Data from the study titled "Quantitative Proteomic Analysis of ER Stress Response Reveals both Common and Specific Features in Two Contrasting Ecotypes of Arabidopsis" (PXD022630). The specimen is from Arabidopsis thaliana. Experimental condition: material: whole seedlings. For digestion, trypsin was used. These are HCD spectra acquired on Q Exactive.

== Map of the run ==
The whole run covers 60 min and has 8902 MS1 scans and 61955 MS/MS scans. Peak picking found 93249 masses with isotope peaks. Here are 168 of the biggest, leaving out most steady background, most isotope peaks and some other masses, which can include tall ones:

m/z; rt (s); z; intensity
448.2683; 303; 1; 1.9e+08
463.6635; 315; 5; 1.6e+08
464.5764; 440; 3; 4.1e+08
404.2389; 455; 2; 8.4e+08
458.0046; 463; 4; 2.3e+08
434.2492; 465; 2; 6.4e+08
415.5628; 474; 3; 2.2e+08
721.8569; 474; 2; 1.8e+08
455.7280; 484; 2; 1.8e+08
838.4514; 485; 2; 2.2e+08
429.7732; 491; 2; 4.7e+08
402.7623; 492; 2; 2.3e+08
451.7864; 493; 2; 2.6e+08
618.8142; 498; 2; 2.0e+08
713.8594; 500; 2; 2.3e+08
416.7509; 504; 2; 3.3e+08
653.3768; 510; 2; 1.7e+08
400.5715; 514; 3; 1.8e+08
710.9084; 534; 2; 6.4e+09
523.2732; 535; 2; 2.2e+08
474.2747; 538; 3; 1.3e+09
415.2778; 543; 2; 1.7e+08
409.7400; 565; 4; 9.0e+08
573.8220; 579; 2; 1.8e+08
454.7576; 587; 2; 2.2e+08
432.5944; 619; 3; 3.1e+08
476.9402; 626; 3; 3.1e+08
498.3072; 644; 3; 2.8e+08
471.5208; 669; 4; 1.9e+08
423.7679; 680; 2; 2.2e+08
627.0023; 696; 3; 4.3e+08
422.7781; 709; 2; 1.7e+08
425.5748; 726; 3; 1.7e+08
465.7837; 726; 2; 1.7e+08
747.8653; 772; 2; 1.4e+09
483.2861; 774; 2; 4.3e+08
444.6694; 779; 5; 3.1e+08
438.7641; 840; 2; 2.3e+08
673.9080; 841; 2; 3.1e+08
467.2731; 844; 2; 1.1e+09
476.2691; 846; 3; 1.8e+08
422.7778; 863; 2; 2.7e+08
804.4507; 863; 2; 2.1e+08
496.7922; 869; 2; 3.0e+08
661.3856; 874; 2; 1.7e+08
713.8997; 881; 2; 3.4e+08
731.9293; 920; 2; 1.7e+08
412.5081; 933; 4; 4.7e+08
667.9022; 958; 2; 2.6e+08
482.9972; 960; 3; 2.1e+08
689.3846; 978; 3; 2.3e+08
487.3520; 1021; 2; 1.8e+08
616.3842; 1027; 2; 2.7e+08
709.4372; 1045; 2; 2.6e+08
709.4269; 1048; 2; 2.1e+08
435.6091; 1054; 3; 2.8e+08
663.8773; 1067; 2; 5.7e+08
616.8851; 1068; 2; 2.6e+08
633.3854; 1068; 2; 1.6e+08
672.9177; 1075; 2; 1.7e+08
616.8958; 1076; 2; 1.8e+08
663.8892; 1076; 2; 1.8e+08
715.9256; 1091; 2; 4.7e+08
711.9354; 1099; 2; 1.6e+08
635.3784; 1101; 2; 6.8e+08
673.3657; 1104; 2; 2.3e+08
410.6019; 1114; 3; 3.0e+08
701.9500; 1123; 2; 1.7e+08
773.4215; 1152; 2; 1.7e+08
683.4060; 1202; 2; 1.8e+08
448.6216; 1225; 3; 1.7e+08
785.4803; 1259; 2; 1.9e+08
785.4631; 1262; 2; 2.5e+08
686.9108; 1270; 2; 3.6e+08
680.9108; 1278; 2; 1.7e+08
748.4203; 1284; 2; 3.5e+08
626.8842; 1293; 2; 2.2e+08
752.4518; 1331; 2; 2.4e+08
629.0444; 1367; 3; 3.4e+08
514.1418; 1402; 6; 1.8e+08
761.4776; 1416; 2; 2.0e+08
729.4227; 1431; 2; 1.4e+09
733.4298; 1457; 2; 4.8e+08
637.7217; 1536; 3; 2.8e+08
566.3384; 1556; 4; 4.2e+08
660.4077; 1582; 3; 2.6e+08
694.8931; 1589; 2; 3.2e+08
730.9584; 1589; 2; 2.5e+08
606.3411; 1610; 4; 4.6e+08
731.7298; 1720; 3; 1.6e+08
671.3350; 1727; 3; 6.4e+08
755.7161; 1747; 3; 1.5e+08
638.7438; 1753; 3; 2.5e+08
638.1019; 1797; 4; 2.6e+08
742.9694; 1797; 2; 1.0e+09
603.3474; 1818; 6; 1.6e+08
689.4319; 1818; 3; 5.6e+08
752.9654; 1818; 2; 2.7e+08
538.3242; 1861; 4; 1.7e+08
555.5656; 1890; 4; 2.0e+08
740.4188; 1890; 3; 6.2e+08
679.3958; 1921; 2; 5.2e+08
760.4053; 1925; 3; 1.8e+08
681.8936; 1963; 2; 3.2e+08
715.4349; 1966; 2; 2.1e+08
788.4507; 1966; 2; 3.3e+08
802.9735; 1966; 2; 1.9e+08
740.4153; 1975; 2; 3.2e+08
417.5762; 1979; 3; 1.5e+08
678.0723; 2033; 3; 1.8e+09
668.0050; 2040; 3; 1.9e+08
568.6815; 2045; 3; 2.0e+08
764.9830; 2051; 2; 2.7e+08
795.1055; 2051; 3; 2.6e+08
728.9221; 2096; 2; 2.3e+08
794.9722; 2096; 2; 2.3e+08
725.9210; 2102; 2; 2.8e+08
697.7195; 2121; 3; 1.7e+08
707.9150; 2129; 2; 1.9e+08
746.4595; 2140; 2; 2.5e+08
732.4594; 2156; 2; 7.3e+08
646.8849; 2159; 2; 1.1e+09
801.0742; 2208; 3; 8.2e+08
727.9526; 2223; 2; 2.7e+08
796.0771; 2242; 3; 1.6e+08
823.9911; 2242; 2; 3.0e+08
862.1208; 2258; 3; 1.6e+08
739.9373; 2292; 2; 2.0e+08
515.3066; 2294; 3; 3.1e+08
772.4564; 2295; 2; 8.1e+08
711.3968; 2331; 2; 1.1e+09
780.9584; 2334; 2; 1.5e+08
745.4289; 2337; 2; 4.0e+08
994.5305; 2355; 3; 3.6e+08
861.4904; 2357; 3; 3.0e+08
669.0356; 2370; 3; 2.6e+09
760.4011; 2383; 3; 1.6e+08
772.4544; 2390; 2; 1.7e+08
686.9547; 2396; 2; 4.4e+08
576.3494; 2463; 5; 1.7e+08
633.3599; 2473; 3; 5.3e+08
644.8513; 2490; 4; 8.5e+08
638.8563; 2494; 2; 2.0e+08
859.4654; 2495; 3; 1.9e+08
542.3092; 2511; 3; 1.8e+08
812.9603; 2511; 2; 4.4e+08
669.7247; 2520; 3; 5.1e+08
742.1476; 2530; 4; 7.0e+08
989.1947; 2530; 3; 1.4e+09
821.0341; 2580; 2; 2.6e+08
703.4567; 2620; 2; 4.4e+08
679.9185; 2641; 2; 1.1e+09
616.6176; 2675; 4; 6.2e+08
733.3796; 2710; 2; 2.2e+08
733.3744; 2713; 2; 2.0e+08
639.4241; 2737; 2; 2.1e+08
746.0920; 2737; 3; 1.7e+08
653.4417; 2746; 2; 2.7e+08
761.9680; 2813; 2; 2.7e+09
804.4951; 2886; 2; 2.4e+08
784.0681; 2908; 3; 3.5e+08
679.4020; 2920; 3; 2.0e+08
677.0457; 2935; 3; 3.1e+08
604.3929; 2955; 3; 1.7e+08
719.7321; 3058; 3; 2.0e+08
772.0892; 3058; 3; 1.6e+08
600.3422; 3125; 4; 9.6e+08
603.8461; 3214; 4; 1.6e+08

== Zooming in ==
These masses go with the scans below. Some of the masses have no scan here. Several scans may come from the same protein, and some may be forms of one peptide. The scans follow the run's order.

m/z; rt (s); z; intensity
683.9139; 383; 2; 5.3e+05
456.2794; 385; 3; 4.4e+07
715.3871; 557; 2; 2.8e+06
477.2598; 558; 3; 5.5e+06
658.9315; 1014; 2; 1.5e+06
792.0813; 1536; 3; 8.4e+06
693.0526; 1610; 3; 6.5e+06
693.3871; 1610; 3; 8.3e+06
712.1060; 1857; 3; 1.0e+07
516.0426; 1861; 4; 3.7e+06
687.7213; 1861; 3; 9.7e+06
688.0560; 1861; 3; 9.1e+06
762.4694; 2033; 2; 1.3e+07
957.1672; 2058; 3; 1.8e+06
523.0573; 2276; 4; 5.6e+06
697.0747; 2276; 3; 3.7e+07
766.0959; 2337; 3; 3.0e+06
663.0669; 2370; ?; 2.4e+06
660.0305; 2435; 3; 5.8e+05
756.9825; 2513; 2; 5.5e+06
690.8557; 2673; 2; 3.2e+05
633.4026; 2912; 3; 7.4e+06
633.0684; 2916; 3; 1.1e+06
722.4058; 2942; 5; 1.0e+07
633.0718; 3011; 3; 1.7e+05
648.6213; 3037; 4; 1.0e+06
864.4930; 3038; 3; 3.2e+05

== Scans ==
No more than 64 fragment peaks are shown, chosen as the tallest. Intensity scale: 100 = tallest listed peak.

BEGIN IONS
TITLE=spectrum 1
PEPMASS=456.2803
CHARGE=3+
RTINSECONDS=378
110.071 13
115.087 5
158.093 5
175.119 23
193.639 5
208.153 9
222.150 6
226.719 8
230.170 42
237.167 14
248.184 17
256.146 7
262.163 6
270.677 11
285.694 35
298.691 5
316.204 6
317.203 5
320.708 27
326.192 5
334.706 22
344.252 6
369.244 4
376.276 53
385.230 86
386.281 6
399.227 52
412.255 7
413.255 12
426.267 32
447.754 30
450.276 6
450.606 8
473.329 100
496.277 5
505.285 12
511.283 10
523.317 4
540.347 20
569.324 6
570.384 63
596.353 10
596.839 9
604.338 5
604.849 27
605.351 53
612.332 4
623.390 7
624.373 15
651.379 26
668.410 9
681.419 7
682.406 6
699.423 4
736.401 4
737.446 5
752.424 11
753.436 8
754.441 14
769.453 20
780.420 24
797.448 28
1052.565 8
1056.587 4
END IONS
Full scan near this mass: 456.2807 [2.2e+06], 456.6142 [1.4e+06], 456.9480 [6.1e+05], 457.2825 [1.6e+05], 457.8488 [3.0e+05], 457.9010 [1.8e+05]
Interpretation: (tmt)-RGPQEPPK(tmt) (prob. 90%)
Fragment assignments:
* 193.639 = b1^2
* 222.150 = b2^2
* 230.170 = cleaved tag
* 237.167 = y2^2
* 262.163 = b3-NH3^2
* 270.677 = b3^2
* 285.694 = y3^2
* 326.192 = b4-NH3^2
* 334.706 = b4^2
* 376.276 = y1
* 399.227 = b5^2
* 426.267 = b2-NH3
* 447.754 = b6^2
* 450.276 = precursor-H2O^3
* 450.606 = precursor-NH3^3
* 473.329 = y2
* 496.277 = b7^2
* 523.317 = b3-NH3
* 540.347 = b3
* 570.384 = y3
* 651.379 = b4-NH3
* 668.410 = b4
* 681.419 = y4-H2O
* 699.423 = y4
* 769.453 = a5
* 780.420 = b5-NH3
* 797.448 = b5

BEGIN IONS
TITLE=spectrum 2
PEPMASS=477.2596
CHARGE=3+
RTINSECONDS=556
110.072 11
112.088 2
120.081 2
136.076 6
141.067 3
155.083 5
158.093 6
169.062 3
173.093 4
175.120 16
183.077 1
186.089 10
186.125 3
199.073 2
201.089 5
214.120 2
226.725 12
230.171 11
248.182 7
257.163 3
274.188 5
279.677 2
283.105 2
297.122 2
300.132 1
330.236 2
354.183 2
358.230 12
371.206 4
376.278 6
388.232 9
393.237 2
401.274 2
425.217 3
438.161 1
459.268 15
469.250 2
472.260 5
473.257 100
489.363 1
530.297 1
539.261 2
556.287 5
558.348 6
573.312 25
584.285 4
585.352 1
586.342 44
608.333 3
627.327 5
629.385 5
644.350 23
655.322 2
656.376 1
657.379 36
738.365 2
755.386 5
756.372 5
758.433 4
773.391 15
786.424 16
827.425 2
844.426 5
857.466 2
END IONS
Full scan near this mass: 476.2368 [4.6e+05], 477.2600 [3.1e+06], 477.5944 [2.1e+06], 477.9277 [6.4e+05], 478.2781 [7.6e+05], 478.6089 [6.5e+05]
Interpretation: (tmt)-QDLAEANANVR (prob. 90%)
Fragment assignments:
* 112.088 = imm. R-NH3
* 158.093 = y1-NH3
* 173.093 = internal-AE-CO
* 175.120 = y1
* 183.077 = internal-AE-H2O
* 186.089 = internal-AN
* 186.125 = internal-NV-CO
* 201.089 = internal-AE
* 214.120 = internal-NV
* 230.171 = cleaved tag
* 257.163 = y2-NH3
* 274.188 = y2
* 300.132 = internal-NAN
* 330.236 = a1
* 358.230 = b1
* 371.206 = y3-NH3
* 388.232 = y3
* 459.268 = y4
* 473.257 = b2
* 556.287 = y5-NH3
* 558.348 = a3
* 573.312 = y5
* 586.342 = b3
* 627.327 = y6-NH3
* 629.385 = a4
* 644.350 = y6
* 657.379 = b4
* 755.386 = y7-H2O
* 756.372 = y7-NH3
* 758.433 = a5
* 773.391 = y7
* 786.424 = b5
* 844.426 = y8
* 857.466 = b6

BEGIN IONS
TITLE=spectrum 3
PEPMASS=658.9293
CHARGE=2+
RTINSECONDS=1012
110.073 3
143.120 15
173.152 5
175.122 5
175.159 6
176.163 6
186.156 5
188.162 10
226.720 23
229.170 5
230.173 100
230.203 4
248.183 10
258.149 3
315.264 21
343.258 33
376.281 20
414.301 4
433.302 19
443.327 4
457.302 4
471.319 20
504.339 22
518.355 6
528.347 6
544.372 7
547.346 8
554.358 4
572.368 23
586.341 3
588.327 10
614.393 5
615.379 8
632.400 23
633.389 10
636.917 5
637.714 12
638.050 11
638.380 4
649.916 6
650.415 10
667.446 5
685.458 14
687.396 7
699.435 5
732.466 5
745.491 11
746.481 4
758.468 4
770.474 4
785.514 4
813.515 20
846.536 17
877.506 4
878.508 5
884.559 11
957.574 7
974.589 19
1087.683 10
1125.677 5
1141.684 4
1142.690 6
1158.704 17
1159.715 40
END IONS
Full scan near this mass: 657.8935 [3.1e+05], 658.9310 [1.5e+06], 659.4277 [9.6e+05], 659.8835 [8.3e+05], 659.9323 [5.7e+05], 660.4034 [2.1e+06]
Interpretation: (tmt)-LQTIQAGK(tmt) (prob. 99%)
Fragment assignments:
* 230.173 = cleaved tag
* 315.264 = a1
* 343.258 = b1
* 376.281 = y1
* 433.302 = y2
* 443.327 = a2
* 471.319 = b2
* 504.339 = y3
* 544.372 = a3
* 554.358 = b3-H2O
* 572.368 = b3
* 614.393 = y4-H2O
* 615.379 = y4-NH3
* 632.400 = y4
* 649.916 = precursor-H2O^2
* 650.415 = precursor-NH3^2
* 667.446 = b4-H2O
* 685.458 = b4
* 745.491 = y5
* 785.514 = a5
* 813.515 = b5
* 846.536 = y6
* 884.559 = b6
* 957.574 = y7-NH3
* 974.589 = y7

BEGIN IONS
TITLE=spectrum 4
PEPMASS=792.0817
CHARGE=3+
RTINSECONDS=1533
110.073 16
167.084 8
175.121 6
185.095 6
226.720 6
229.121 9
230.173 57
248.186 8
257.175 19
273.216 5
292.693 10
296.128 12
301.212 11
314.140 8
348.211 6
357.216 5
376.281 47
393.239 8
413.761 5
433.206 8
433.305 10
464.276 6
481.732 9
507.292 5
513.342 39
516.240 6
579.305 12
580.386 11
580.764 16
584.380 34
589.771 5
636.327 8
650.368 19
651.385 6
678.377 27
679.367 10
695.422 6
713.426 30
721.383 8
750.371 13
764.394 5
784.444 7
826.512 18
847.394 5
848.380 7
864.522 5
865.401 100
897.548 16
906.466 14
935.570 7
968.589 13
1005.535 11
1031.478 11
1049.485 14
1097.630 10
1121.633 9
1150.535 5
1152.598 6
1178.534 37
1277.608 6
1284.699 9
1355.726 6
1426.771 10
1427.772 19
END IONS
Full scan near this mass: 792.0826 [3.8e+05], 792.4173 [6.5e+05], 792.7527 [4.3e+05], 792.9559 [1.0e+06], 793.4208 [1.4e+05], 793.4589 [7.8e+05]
Interpretation: (tmt)-YNENDPSEVEAALEAHK(tmt) (prob. 99%)
Fragment assignments:
* 110.073 = imm. H
* 167.084 = internal-PS-H2O
* 185.095 = internal-PS
* 229.121 = internal-EV
* 230.173 = cleaved tag
* 257.175 = y2^2
* 292.693 = y3^2
* 296.128 = internal-PSE-H2O
* 314.140 = internal-PSE
* 348.211 = y4-H2O^2
* 357.216 = y4^2
* 376.281 = y1
* 393.239 = b1
* 413.761 = y5^2
* 513.342 = y2
* 584.380 = y3
* 636.327 = b3
* 695.422 = y4-H2O
* 713.426 = y4
* 750.371 = b4
* 826.512 = y5
* 847.394 = b5-H2O
* 848.380 = b5-NH3
* 865.401 = b5
* 897.548 = y6
* 968.589 = y7
* 1031.478 = b7-H2O
* 1049.485 = b7
* 1097.630 = y8
* 1150.535 = a8
* 1178.534 = b8
* 1277.608 = b9

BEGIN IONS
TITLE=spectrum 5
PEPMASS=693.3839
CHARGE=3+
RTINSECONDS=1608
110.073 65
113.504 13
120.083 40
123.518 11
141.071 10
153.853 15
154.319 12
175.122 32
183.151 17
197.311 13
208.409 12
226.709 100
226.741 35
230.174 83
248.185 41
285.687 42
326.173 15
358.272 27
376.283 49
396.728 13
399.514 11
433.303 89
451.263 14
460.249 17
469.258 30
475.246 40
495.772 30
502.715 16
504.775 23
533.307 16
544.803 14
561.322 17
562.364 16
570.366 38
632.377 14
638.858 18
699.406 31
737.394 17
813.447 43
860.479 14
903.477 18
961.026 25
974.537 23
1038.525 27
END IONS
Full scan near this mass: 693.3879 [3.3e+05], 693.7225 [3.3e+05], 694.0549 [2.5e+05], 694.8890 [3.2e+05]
Interpretation: (tmt)-GVM(ox)FGTEALLNEHGK(tmt) at M+1 (prob. 90%); alternatively (tmt)-GVM(ox)FGTEALLN(deam)EHGK(tmt) (prob. 5%)
The extra dalton could be deamidation or an isotope peak.
Fragment assignments under the best match:
* 110.073 = imm. H
* 120.083 = imm. F
* 230.174 = cleaved tag
* 285.687 = y3^2
* 358.272 = a2
* 376.283 = y1
* 433.303 = y2
* 533.307 = b3
* 570.366 = y3
* 699.406 = y4
* 737.394 = b5
* 813.447 = y5
* 903.477 = b7-CH4SO
* 974.537 = b8-CH4SO
* 1038.525 = b8

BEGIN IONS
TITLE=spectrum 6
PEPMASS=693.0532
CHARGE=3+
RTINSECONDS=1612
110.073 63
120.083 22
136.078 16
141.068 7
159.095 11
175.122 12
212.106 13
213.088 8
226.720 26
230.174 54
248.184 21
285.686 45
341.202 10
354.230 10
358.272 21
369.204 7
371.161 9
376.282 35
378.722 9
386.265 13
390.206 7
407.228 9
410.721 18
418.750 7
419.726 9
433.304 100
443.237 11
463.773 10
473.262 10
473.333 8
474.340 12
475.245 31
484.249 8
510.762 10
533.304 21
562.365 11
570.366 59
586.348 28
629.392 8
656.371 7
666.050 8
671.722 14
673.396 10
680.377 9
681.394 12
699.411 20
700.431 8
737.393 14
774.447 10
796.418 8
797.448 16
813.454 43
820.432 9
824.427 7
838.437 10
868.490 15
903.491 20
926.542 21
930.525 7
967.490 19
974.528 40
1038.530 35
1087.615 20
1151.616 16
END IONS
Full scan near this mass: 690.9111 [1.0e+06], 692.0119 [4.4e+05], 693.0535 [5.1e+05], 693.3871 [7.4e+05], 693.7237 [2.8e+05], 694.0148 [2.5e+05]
Interpretation: (tmt)-GVM(ox)FGTEALLNEHGK(tmt) (prob. 99%)
Fragment assignments:
* 110.073 = imm. H
* 120.083 = imm. F
* 230.174 = cleaved tag
* 285.686 = y3^2
* 341.202 = y4-H2O^2
* 358.272 = a2
* 376.282 = y1
* 386.265 = b2
* 407.228 = y5^2
* 433.304 = y2
* 463.773 = y6^2
* 533.304 = b3
* 570.366 = y3
* 671.722 = precursor-CH4SO^3
* 673.396 = b5-CH4SO
* 680.377 = b4
* 681.394 = y4-H2O
* 699.411 = y4
* 737.393 = b5
* 774.447 = b6-CH4SO
* 813.454 = y5
* 820.432 = b6-H2O
* 903.491 = b7-CH4SO
* 926.542 = y6
* 967.490 = b7
* 974.528 = b8-CH4SO
* 1038.530 = b8
* 1087.615 = b9-CH4SO
* 1151.616 = b9

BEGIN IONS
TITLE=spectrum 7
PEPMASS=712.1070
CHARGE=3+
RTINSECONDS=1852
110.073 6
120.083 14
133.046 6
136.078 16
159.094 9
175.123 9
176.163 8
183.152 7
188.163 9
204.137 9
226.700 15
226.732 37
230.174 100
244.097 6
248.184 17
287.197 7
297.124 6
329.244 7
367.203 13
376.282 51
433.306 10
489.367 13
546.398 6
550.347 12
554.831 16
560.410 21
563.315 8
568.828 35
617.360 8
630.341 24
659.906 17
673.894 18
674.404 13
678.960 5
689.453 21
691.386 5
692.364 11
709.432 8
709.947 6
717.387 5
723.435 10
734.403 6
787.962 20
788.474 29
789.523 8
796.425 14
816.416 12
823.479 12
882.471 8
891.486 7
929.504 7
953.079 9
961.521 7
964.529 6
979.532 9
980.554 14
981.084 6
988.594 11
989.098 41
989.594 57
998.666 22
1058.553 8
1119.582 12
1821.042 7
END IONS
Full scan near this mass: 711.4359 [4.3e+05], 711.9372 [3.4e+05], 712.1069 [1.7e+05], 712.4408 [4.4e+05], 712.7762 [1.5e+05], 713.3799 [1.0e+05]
Interpretation: (tmt)-GFEESK(tmt)PIVEALK(tmt) (prob. 99%)
Fragment assignments:
* 120.083 = imm. F
* 230.174 = cleaved tag
* 287.197 = b1
* 376.282 = y1
* 489.367 = y2
* 560.410 = y3
* 563.315 = b3
* 568.828 = b6^2
* 617.360 = b7^2
* 673.894 = b8^2
* 674.404 = b8^2 13C
* 689.453 = y4
* 692.364 = b4
* 723.435 = b9^2
* 787.962 = b10^2
* 788.474 = b10^2 13C
* 823.479 = b11^2
* 998.666 = y7

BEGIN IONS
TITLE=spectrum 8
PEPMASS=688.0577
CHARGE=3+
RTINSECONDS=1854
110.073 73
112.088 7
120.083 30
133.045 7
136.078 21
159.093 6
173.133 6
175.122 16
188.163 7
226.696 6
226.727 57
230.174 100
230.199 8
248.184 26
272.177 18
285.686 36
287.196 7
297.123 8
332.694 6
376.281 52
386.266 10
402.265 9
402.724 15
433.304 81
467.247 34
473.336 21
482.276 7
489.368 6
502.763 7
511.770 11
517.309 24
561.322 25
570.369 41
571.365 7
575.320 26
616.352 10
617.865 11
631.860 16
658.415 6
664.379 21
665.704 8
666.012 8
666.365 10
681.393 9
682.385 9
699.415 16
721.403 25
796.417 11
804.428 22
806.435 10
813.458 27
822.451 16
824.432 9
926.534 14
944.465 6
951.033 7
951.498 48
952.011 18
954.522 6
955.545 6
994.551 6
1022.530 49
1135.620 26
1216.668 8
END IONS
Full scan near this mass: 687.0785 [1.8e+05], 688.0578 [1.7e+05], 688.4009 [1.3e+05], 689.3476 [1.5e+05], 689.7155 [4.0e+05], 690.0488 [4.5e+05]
Interpretation: (tmt)-GVMFGTEALLNEHGK(tmt) at M+1 (prob. 99%)
Fragment assignments:
* 110.073 = imm. H
* 120.083 = imm. F
* 230.174 = cleaved tag
* 285.686 = y3^2
* 287.196 = b1
* 376.281 = y1
* 386.266 = b2
* 433.304 = y2
* 517.309 = b3
* 570.369 = y3
* 571.365 = y3 13C
* 664.379 = b4
* 681.393 = y4-H2O
* 682.385 = y4-NH3
* 699.415 = y4
* 721.403 = b5
* 813.458 = y5
* 822.451 = b6
* 926.534 = y6
* 951.498 = b7
* 994.551 = a8
* 1022.530 = b8
* 1135.620 = b9

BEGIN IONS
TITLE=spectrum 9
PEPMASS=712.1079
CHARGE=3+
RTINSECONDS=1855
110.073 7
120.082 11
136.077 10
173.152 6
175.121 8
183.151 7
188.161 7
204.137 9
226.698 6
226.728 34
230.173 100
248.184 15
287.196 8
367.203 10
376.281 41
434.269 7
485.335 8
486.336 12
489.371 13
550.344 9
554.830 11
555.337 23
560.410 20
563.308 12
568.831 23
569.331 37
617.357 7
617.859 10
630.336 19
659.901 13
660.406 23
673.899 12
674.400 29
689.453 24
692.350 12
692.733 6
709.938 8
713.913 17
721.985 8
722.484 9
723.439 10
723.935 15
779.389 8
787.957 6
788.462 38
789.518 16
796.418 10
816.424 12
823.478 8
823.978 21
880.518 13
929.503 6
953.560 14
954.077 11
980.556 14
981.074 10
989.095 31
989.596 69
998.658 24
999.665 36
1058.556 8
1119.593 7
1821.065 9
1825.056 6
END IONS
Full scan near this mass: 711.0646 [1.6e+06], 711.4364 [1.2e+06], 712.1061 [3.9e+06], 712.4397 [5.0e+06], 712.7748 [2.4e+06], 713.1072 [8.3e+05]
Same precursor as scan 7 and at about the same time. Recurring here: that scan's b9^2, b10^2, b11^2, y1, y2, y3, y4 and y7.
Interpretation: (tmt)-GFEESK(tmt)PIVEALK(tmt) (prob. 99%)
Fragment assignments:
* 120.082 = imm. F
* 230.173 = cleaved tag
* 287.196 = b1
* 376.281 = y1
* 434.269 = b2
* 489.371 = y2
* 560.410 = y3
* 563.308 = b3
* 568.831 = b6^2
* 617.357 = b7^2
* 617.859 = b7^2 13C
* 673.899 = b8^2
* 689.453 = y4
* 692.350 = b4
* 721.985 = y9^2
* 722.484 = y9^2 13C
* 723.439 = b9^2
* 723.935 = b9^2 13C
* 779.389 = b5
* 787.957 = b10^2
* 823.478 = b11^2
* 998.658 = y7

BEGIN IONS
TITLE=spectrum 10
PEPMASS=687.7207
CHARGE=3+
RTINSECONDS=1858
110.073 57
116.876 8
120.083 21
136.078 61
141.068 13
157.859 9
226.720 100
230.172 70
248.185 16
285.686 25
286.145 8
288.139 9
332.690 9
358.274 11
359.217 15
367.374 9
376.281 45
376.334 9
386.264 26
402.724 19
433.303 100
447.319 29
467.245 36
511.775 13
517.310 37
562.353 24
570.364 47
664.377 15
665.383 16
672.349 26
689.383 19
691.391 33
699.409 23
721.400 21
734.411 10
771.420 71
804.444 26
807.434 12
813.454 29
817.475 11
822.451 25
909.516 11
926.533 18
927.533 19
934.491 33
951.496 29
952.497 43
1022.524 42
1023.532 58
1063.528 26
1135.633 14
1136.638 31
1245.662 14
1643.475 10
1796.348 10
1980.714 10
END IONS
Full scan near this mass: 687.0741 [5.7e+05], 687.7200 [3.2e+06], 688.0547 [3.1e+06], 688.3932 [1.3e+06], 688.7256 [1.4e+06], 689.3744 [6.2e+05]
Against scan 6, this peptide measures about 16.00 Da lighter. Shared peaks include scan 6's b2, y1, y2, y3, y3^2, y4, y5 and y6. Shifted by that mass: that scan's b3 to 517.310, b4 to 664.377, b5 to 721.400, b7 to 951.496, b8 to 1022.524.
Interpretation: (tmt)-GVMFGTEALLNEHGK(tmt) (prob. 99%)
Fragment assignments:
* 110.073 = imm. H
* 120.083 = imm. F
* 230.172 = cleaved tag
* 285.686 = y3^2
* 358.274 = a2
* 376.281 = y1
* 386.264 = b2
* 433.303 = y2
* 517.310 = b3
* 570.364 = y3
* 664.377 = b4
* 699.409 = y4
* 721.400 = b5
* 804.444 = b6-H2O
* 813.454 = y5
* 822.451 = b6
* 909.516 = y6-NH3
* 926.533 = y6
* 927.533 = y6 13C
* 951.496 = b7
* 1022.524 = b8

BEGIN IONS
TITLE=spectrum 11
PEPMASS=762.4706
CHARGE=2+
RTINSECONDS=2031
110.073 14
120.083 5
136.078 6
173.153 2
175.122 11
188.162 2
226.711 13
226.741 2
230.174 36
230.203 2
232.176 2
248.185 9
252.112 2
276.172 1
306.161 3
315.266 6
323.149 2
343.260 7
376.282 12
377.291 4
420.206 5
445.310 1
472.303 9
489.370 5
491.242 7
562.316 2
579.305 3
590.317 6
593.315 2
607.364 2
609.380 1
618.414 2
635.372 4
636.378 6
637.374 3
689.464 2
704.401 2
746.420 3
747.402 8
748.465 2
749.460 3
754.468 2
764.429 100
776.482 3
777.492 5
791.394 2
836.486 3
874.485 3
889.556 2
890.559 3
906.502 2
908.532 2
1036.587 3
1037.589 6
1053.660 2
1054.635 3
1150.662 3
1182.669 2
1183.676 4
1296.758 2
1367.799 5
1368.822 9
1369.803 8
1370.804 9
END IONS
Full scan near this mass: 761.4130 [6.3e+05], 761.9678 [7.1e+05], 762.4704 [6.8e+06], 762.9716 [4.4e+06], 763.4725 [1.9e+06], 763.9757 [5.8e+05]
Interpretation: (tmt)-IEYISAELK(tmt) (prob. 99%)
Fragment assignments:
* 136.078 = imm. Y
* 230.174 = cleaved tag
* 315.266 = a1
* 343.260 = b1
* 376.282 = y1
* 377.291 = y1 13C
* 472.303 = b2
* 489.370 = y2
* 607.364 = a3
* 618.414 = y3
* 635.372 = b3
* 689.464 = y4
* 748.465 = b4
* 776.482 = y5
* 889.556 = y6

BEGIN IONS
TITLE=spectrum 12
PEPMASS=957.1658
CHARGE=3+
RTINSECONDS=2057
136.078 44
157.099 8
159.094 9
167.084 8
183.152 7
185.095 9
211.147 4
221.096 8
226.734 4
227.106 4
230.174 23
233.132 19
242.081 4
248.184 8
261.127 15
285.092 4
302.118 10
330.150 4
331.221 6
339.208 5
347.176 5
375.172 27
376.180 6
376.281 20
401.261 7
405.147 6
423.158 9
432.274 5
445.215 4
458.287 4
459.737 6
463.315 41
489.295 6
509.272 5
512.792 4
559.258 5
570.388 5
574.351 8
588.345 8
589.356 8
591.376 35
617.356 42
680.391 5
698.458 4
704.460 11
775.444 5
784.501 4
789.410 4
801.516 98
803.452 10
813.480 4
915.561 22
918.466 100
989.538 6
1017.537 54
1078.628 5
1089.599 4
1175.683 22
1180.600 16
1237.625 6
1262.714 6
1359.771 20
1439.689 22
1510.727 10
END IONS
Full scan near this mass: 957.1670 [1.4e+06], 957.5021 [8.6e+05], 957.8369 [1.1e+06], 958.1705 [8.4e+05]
Interpretation: (tmt)-TTGQWDVYGSDAPSPYNPLQSK(tmt) (prob. 99%)
Fragment assignments:
* 136.078 = imm. Y
* 157.099 = internal-PS-CO
* 159.094 = imm. W
* 167.084 = internal-PS-H2O
* 183.152 = internal-PL-CO
* 185.095 = internal-PS
* 211.147 = internal-PL
* 221.096 = internal-YG
* 230.174 = cleaved tag
* 233.132 = internal-PY-CO
* 261.127 = internal-PY
* 302.118 = internal-WD
* 331.221 = b1
* 339.208 = internal-PLQ
* 375.172 = internal-PYN
* 376.180 = internal-PYN 13C
* 376.281 = y1
* 401.261 = y5^2
* 423.158 = internal-YGSD
* 432.274 = b2
* 445.215 = internal-PSPY
* 458.287 = y6^2
* 463.315 = y2
* 489.295 = b3
* 559.258 = internal-PSPYN
* 574.351 = y3-NH3
* 588.345 = y8^2
* 589.356 = a4
* 591.376 = y3
* 617.356 = b4
* 680.391 = y10^2
* 704.460 = y4
* 801.516 = y5
* 915.561 = y6
* 918.466 = b6
* 989.538 = a7
* 1017.537 = b7
* 1078.628 = y7
* 1175.683 = y8
* 1180.600 = b8
* 1237.625 = b9
* 1262.714 = y9
* 1359.771 = y10
* 1439.689 = b11
* 1510.727 = b12

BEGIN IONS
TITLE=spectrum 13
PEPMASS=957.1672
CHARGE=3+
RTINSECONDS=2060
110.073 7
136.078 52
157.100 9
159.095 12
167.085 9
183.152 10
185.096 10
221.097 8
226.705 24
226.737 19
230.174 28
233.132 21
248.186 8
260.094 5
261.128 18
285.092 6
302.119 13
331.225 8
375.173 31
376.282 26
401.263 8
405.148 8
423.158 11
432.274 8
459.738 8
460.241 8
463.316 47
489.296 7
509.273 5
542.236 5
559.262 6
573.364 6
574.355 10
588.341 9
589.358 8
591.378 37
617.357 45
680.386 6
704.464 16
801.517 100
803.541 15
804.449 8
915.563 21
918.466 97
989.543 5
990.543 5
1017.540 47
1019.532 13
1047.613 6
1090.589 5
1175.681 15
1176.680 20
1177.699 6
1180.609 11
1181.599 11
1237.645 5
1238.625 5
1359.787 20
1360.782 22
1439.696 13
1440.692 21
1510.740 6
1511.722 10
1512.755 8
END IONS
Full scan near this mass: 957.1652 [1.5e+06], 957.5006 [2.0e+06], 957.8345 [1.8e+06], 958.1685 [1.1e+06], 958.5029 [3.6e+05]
Same precursor as scan 12 and at about the same time. The peaks in common include scan 12's y4, y5, y5^2, y6, y8, y8^2, y10 and y10^2.
Interpretation: (tmt)-TTGQWDVYGSDAPSPYNPLQSK(tmt) (prob. 99%)
Fragment assignments:
* 136.078 = imm. Y
* 157.100 = internal-PS-CO
* 159.095 = imm. W
* 167.085 = internal-PS-H2O
* 185.096 = internal-PS
* 221.097 = internal-YG
* 230.174 = cleaved tag
* 233.132 = internal-PY-CO
* 260.094 = internal-GSD
* 261.128 = internal-PY
* 302.119 = internal-WD
* 331.225 = b1
* 375.173 = internal-PYN
* 376.282 = y1
* 401.263 = y5^2
* 423.158 = internal-YGSD
* 432.274 = b2
* 463.316 = y2
* 489.296 = b3
* 559.262 = internal-PSPYN
* 573.364 = y3-H2O
* 574.355 = y3-NH3
* 588.341 = y8^2
* 589.358 = a4
* 591.378 = y3
* 617.357 = b4
* 680.386 = y10^2
* 704.464 = y4
* 801.517 = y5
* 915.563 = y6
* 918.466 = b6
* 989.543 = a7
* 990.543 = a7 13C
* 1017.540 = b7
* 1175.681 = y8
* 1176.680 = y8 13C
* 1177.699 = y8 13C2
* 1180.609 = b8
* 1181.599 = b8 13C
* 1359.787 = y10
* 1360.782 = y10 13C
* 1439.696 = b11
* 1440.692 = b11 13C
* 1510.740 = b12
* 1511.722 = b12 13C

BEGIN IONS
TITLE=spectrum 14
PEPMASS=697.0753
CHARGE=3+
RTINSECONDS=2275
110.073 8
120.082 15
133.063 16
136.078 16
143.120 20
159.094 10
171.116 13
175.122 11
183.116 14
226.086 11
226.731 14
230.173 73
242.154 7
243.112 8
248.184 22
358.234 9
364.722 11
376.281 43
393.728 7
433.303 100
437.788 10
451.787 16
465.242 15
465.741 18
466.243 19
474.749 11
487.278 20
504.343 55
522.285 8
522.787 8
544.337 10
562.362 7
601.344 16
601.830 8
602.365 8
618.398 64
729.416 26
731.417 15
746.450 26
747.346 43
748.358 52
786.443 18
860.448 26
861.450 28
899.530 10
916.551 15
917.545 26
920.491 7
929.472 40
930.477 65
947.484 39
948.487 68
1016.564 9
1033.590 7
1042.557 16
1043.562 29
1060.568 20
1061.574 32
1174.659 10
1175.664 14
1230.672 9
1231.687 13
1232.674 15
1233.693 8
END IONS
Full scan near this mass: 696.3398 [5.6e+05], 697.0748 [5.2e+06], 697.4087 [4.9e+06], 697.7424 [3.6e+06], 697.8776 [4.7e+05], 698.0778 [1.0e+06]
Interpretation: (tmt)-QEMELSLIGLQNAGK(tmt) (prob. 99%)
Fragment assignments:
* 143.120 = internal-IG-CO
* 171.116 = internal-IG
* 230.173 = cleaved tag
* 242.154 = internal-LQ
* 243.112 = internal-QN
* 358.234 = b1
* 376.281 = y1
* 433.303 = y2
* 487.278 = b2
* 504.343 = y3
* 618.398 = y4
* 729.416 = y5-NH3
* 746.450 = y5
* 860.448 = b5
* 861.450 = b5 13C
* 899.530 = y7-NH3
* 916.551 = y7
* 929.472 = b6-H2O
* 947.484 = b6
* 1042.557 = b7-H2O
* 1043.562 = b7-NH3
* 1060.568 = b7
* 1230.672 = b9
* 1231.687 = b9 13C
* 1232.674 = b9 13C2
* 1233.693 = b9 13C3

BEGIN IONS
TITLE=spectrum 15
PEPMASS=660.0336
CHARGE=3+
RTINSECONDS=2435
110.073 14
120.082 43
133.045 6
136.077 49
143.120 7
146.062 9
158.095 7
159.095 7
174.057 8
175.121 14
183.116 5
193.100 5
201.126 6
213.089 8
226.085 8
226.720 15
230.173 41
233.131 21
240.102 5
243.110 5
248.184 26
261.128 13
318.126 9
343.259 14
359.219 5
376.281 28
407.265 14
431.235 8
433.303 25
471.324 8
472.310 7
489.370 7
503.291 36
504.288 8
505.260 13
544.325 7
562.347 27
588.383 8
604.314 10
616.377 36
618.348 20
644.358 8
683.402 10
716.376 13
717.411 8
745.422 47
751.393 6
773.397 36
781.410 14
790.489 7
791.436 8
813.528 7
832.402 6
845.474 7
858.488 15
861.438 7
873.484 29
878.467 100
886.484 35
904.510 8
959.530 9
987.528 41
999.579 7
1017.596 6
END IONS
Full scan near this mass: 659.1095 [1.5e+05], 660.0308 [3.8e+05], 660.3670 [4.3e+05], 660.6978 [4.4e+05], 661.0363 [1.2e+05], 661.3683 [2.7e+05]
Interpretation: (tmt)-LC(cam)LEQNIPYLGIC(cam)R (prob. 99%)
Fragment assignments:
* 133.045 = imm. C(cam)
* 136.077 = imm. Y
* 158.095 = y1-NH3
* 175.121 = y1
* 230.173 = cleaved tag
* 233.131 = internal-PY-CO
* 243.110 = internal-QN
* 261.128 = internal-PY
* 318.126 = y2-NH3
* 343.259 = b1
* 431.235 = internal-PYLG
* 503.291 = b2
* 504.288 = b2 13C
* 505.260 = y4
* 544.325 = internal-PYLGI
* 588.383 = a3
* 616.377 = b3
* 618.348 = y5
* 745.422 = b4
* 781.410 = y6
* 861.438 = y7-NH3
* 873.484 = b5
* 878.467 = y7
* 959.530 = a6
* 987.528 = b6

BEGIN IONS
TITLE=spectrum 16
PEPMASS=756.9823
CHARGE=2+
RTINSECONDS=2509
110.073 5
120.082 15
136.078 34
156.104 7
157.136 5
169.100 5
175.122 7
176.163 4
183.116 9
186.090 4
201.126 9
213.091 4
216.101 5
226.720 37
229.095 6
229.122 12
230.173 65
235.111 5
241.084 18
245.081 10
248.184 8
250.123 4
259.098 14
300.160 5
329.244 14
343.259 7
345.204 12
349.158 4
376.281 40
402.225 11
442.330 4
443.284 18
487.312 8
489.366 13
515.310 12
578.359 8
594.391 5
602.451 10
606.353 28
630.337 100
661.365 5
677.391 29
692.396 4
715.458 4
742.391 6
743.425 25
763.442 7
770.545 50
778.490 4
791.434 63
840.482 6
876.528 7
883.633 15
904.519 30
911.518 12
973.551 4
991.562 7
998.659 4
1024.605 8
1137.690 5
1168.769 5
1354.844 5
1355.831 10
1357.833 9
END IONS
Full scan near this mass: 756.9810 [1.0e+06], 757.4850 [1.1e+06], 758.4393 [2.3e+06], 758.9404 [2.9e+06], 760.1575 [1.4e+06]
Interpretation: (tmt)-DGIDIPALLK(tmt) (prob. 99%)
Fragment assignments:
* 230.173 = cleaved tag
* 345.204 = b1
* 376.281 = y1
* 402.225 = b2
* 487.312 = a3
* 489.366 = y2
* 515.310 = b3
* 602.451 = y3
* 630.337 = b4
* 743.425 = b5
* 770.545 = y5
* 840.482 = b6
* 883.633 = y6
* 911.518 = b7
* 998.659 = y7
* 1024.605 = b8
* 1137.690 = b9
* 1168.769 = y9

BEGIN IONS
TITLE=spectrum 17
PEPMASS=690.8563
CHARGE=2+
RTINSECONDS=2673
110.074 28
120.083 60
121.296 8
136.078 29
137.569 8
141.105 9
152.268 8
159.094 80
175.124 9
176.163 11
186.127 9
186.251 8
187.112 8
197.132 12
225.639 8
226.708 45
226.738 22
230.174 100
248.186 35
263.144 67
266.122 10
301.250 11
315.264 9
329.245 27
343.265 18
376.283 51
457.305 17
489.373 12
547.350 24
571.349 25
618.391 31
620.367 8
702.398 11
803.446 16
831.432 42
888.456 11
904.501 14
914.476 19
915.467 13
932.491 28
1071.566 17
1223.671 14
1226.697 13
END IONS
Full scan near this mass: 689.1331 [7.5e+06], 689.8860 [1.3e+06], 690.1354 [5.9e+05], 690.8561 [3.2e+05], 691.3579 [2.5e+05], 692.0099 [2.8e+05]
Interpretation: (tmt)-VQNMETWPF (prob. 99%)
Fragment assignments:
* 120.083 = imm. F
* 159.094 = imm. W
* 230.174 = cleaved tag
* 263.144 = y2
* 301.250 = a1
* 329.245 = b1
* 457.305 = b2
* 571.349 = b3
* 702.398 = b4
* 803.446 = a5
* 831.432 = b5
* 904.501 = a6
* 914.476 = b6-H2O
* 915.467 = b6-NH3
* 932.491 = b6

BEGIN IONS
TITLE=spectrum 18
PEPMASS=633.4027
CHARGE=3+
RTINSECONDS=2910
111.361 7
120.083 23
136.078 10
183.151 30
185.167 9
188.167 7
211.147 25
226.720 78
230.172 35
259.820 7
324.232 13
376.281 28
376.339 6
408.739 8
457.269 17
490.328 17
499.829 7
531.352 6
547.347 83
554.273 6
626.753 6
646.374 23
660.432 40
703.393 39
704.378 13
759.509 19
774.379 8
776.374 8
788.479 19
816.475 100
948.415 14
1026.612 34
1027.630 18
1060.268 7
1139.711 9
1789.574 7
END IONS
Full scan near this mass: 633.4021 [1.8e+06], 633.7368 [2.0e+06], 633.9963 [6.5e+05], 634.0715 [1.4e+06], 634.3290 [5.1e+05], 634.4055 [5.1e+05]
Interpretation: (tmt)-TSLN(deam)GIPLLVLGNK(tmt) (prob. 98%)
Fragment assignments:
* 183.151 = internal-IP-CO
* 211.147 = internal-IP
* 230.172 = cleaved tag
* 324.232 = internal-IPL
* 376.281 = y1
* 490.328 = y2
* 531.352 = b3
* 547.347 = y3
* 646.374 = b4
* 660.432 = y4
* 703.393 = b5
* 759.509 = y5
* 788.479 = a6
* 816.475 = b6
* 1026.612 = b8
* 1027.630 = b8 13C
* 1139.711 = b9

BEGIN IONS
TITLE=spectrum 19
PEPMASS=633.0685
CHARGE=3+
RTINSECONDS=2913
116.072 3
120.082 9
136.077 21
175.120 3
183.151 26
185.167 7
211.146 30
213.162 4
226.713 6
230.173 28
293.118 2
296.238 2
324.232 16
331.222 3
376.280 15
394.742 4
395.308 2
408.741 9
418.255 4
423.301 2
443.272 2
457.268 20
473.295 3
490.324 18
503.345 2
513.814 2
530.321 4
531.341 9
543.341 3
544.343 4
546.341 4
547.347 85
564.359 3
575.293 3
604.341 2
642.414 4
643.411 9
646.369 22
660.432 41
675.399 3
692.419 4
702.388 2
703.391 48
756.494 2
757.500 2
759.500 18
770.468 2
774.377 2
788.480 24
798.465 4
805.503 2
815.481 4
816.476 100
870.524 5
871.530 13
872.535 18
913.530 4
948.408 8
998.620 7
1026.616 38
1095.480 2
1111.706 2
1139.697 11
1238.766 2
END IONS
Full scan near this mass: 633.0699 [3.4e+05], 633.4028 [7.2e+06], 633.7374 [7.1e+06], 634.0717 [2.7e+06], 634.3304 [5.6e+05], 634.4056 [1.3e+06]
Compared with scan 18, the neutral mass is about 1.00 Da lighter. Recurring here: that scan's b3, y1, y2, y3, y4 and y5.
Interpretation: (tmt)-TSLNGIPLLVLGNK(tmt) (prob. 90%)
Fragment assignments:
* 230.173 = cleaved tag
* 324.232 = internal-IPL
* 331.222 = b1
* 376.280 = y1
* 418.255 = b2
* 423.301 = internal-PLLV
* 473.295 = y2-NH3
* 490.324 = y2
* 503.345 = a3
* 530.321 = y3-NH3
* 531.341 = b3
* 547.347 = y3
* 642.414 = y4-H2O
* 643.411 = y4-NH3
* 660.432 = y4
* 759.500 = y5
* 798.465 = b6-NH3
Likely interfering peptide: (tmt)-SEEEEDFLQYLLR/3 at m/z 634.00, with y1 175.120, y4 564.359, b3 575.293, y5 692.419, y6 805.503, b6 948.408, b7 1095.480

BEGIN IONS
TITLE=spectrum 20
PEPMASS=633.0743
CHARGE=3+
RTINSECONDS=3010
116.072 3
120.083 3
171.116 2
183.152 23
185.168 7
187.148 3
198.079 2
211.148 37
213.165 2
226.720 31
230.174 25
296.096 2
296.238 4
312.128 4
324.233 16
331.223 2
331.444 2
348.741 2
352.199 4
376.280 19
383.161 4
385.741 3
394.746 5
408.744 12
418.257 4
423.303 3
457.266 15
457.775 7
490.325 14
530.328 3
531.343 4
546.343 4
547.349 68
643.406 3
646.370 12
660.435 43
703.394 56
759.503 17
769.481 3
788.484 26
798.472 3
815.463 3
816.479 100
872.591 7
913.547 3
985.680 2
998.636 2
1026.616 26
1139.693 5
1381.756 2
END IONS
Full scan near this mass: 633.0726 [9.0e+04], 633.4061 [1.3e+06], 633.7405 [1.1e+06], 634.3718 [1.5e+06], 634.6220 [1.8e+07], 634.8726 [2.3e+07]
Same precursor as scan 19, but 2 min later. Shared peaks include that scan's b1, b2, b3, y1, y2, y3, y4 and y5.
Interpretation: (tmt)-TSLNGIPLLVLGNK(tmt) (prob. 99%)
Fragment assignments:
* 230.174 = cleaved tag
* 324.233 = internal-IPL
* 331.223 = b1
* 376.280 = y1
* 418.257 = b2
* 423.303 = internal-PLLV
* 490.325 = y2
* 530.328 = y3-NH3
* 531.343 = b3
* 547.349 = y3
* 643.406 = y4-NH3
* 660.435 = y4
* 759.503 = y5
* 798.472 = b6-NH3
* 872.591 = y6
* 985.680 = y7

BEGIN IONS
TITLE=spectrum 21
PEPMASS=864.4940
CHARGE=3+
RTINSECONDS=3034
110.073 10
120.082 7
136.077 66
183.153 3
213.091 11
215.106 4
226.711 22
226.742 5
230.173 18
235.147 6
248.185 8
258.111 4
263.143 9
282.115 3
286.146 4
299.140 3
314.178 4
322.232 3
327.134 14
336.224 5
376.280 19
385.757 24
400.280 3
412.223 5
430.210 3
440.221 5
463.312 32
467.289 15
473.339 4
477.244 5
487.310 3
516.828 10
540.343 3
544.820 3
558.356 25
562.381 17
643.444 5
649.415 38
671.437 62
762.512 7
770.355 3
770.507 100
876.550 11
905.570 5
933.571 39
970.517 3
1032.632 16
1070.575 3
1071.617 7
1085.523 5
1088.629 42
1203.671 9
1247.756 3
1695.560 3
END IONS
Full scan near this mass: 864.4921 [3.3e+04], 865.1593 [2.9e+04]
Interpretation: (tmt)-AVSAIVYVVDAADPDNLSVSK(tmt) (prob. 99%)
Fragment assignments:
* 136.077 = imm. Y
* 213.091 = internal-DP
* 215.106 = internal-VD
* 230.173 = cleaved tag
* 235.147 = internal-VY-CO
* 258.111 = internal-DAA
* 263.143 = internal-VY
* 286.146 = internal-VDA
* 314.178 = internal-VVD
* 327.134 = internal-PDN
* 376.280 = y1
* 400.280 = b2
* 440.221 = internal-PDNL
* 463.312 = y2
* 477.244 = internal-YVVD
* 487.310 = b3
* 540.343 = b4-H2O
* 544.820 = y8^2
* 558.356 = b4
* 562.381 = y3
* 643.444 = a5
* 649.415 = y4
* 671.437 = b5
* 762.512 = y5
* 770.507 = b6
* 876.550 = y6
* 905.570 = a7
* 933.571 = b7
* 1032.632 = b8
* 1071.617 = y8-NH3
* 1088.629 = y8
* 1203.671 = y9

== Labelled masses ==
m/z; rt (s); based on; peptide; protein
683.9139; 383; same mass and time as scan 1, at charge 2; (tmt)-RGPQEPPK(tmt); PSAH1 (or a close relative)
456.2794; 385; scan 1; (tmt)-RGPQEPPK(tmt); PSAH1 (or a close relative)
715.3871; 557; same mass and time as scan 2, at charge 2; (tmt)-QDLAEANANVR; PFD6
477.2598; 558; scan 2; (tmt)-QDLAEANANVR; PFD6
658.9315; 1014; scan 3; (tmt)-LQTIQAGK(tmt); PFD6
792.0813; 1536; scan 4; (tmt)-YNENDPSEVEAALEAHK(tmt); Dienelactone hydrolase domain-containing protein (A0A178VJ10)
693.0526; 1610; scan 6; (tmt)-GVM(ox)FGTEALLNEHGK(tmt); GDH1
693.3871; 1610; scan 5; (tmt)-GVM(ox)FGTEALLNEHGK(tmt) at M+1; GDH1
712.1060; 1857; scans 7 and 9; (tmt)-GFEESK(tmt)PIVEALK(tmt); Dienelactone hydrolase domain-containing protein (A0A178VJ10)
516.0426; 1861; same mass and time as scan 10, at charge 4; (tmt)-GVMFGTEALLNEHGK(tmt); GDH1
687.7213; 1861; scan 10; (tmt)-GVMFGTEALLNEHGK(tmt); GDH1
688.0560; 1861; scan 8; (tmt)-GVMFGTEALLNEHGK(tmt) at M+1; GDH1
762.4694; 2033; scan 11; (tmt)-IEYISAELK(tmt); PFD6
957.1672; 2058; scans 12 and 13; (tmt)-TTGQWDVYGSDAPSPYNPLQSK(tmt); PSAH1 (or a close relative)
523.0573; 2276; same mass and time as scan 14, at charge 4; (tmt)-QEMELSLIGLQNAGK(tmt); ARL8A (or a close relative)
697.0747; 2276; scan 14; (tmt)-QEMELSLIGLQNAGK(tmt); ARL8A (or a close relative)
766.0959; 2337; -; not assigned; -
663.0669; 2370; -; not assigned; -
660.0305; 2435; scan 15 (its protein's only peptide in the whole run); (tmt)-LC(cam)LEQNIPYLGIC(cam)R; MXA21.22 (rests on one peptide)
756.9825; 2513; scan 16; (tmt)-DGIDIPALLK(tmt); GDH1
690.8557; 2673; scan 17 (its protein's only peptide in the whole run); (tmt)-VQNMETWPF; PAP4 (rests on one peptide)
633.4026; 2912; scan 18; (tmt)-TSLN(deam)GIPLLVLGNK(tmt); ARL8A (or a close relative)
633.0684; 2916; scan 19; (tmt)-TSLNGIPLLVLGNK(tmt); ARL8A (or a close relative)
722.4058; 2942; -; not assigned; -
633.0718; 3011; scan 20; (tmt)-TSLNGIPLLVLGNK(tmt); ARL8A (or a close relative)
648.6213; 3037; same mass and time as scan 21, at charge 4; (tmt)-AVSAIVYVVDAADPDNLSVSK(tmt); ARL8A
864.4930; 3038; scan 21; (tmt)-AVSAIVYVVDAADPDNLSVSK(tmt); ARL8A

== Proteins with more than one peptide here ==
- Scans 1, 12 and 13: 2 peptides of Photosystem I reaction center subunit VI-1, chloroplastic (PSAH1, Q9SUI7). These scans cover residues 67-88 and 131-138 of its 145 residues. Each could also come from a close relative.
- Scans 2, 3 and 11: 3 peptides of Prefoldin subunit 6 (PFD6, Q2HIK4). These scans cover residues 71-81, 84-92 and 119-126 of its 129 residues.
- Scans 4, 7 and 9: 2 peptides of Dienelactone hydrolase domain-containing protein (AXX17_At3g25100, A0A178VJ10). These scans cover residues 134-146 and 244-260 of its 271 residues.
- Scans 5, 6, 8, 10 and 16: 2 peptides of Glutamate dehydrogenase 1 (GDH1, Q43314). These scans cover residues 188-202 and 246-255 of its 411 residues.
- Scans 14, 18, 19, 20 and 21: 3 peptides of ADP-ribosylation factor-like protein 8a (ARL8A, Q8VY57). These scans cover residues 18-32, 87-107 and 117-130 of its 184 residues. 2 of the peptides could also come from a close relative.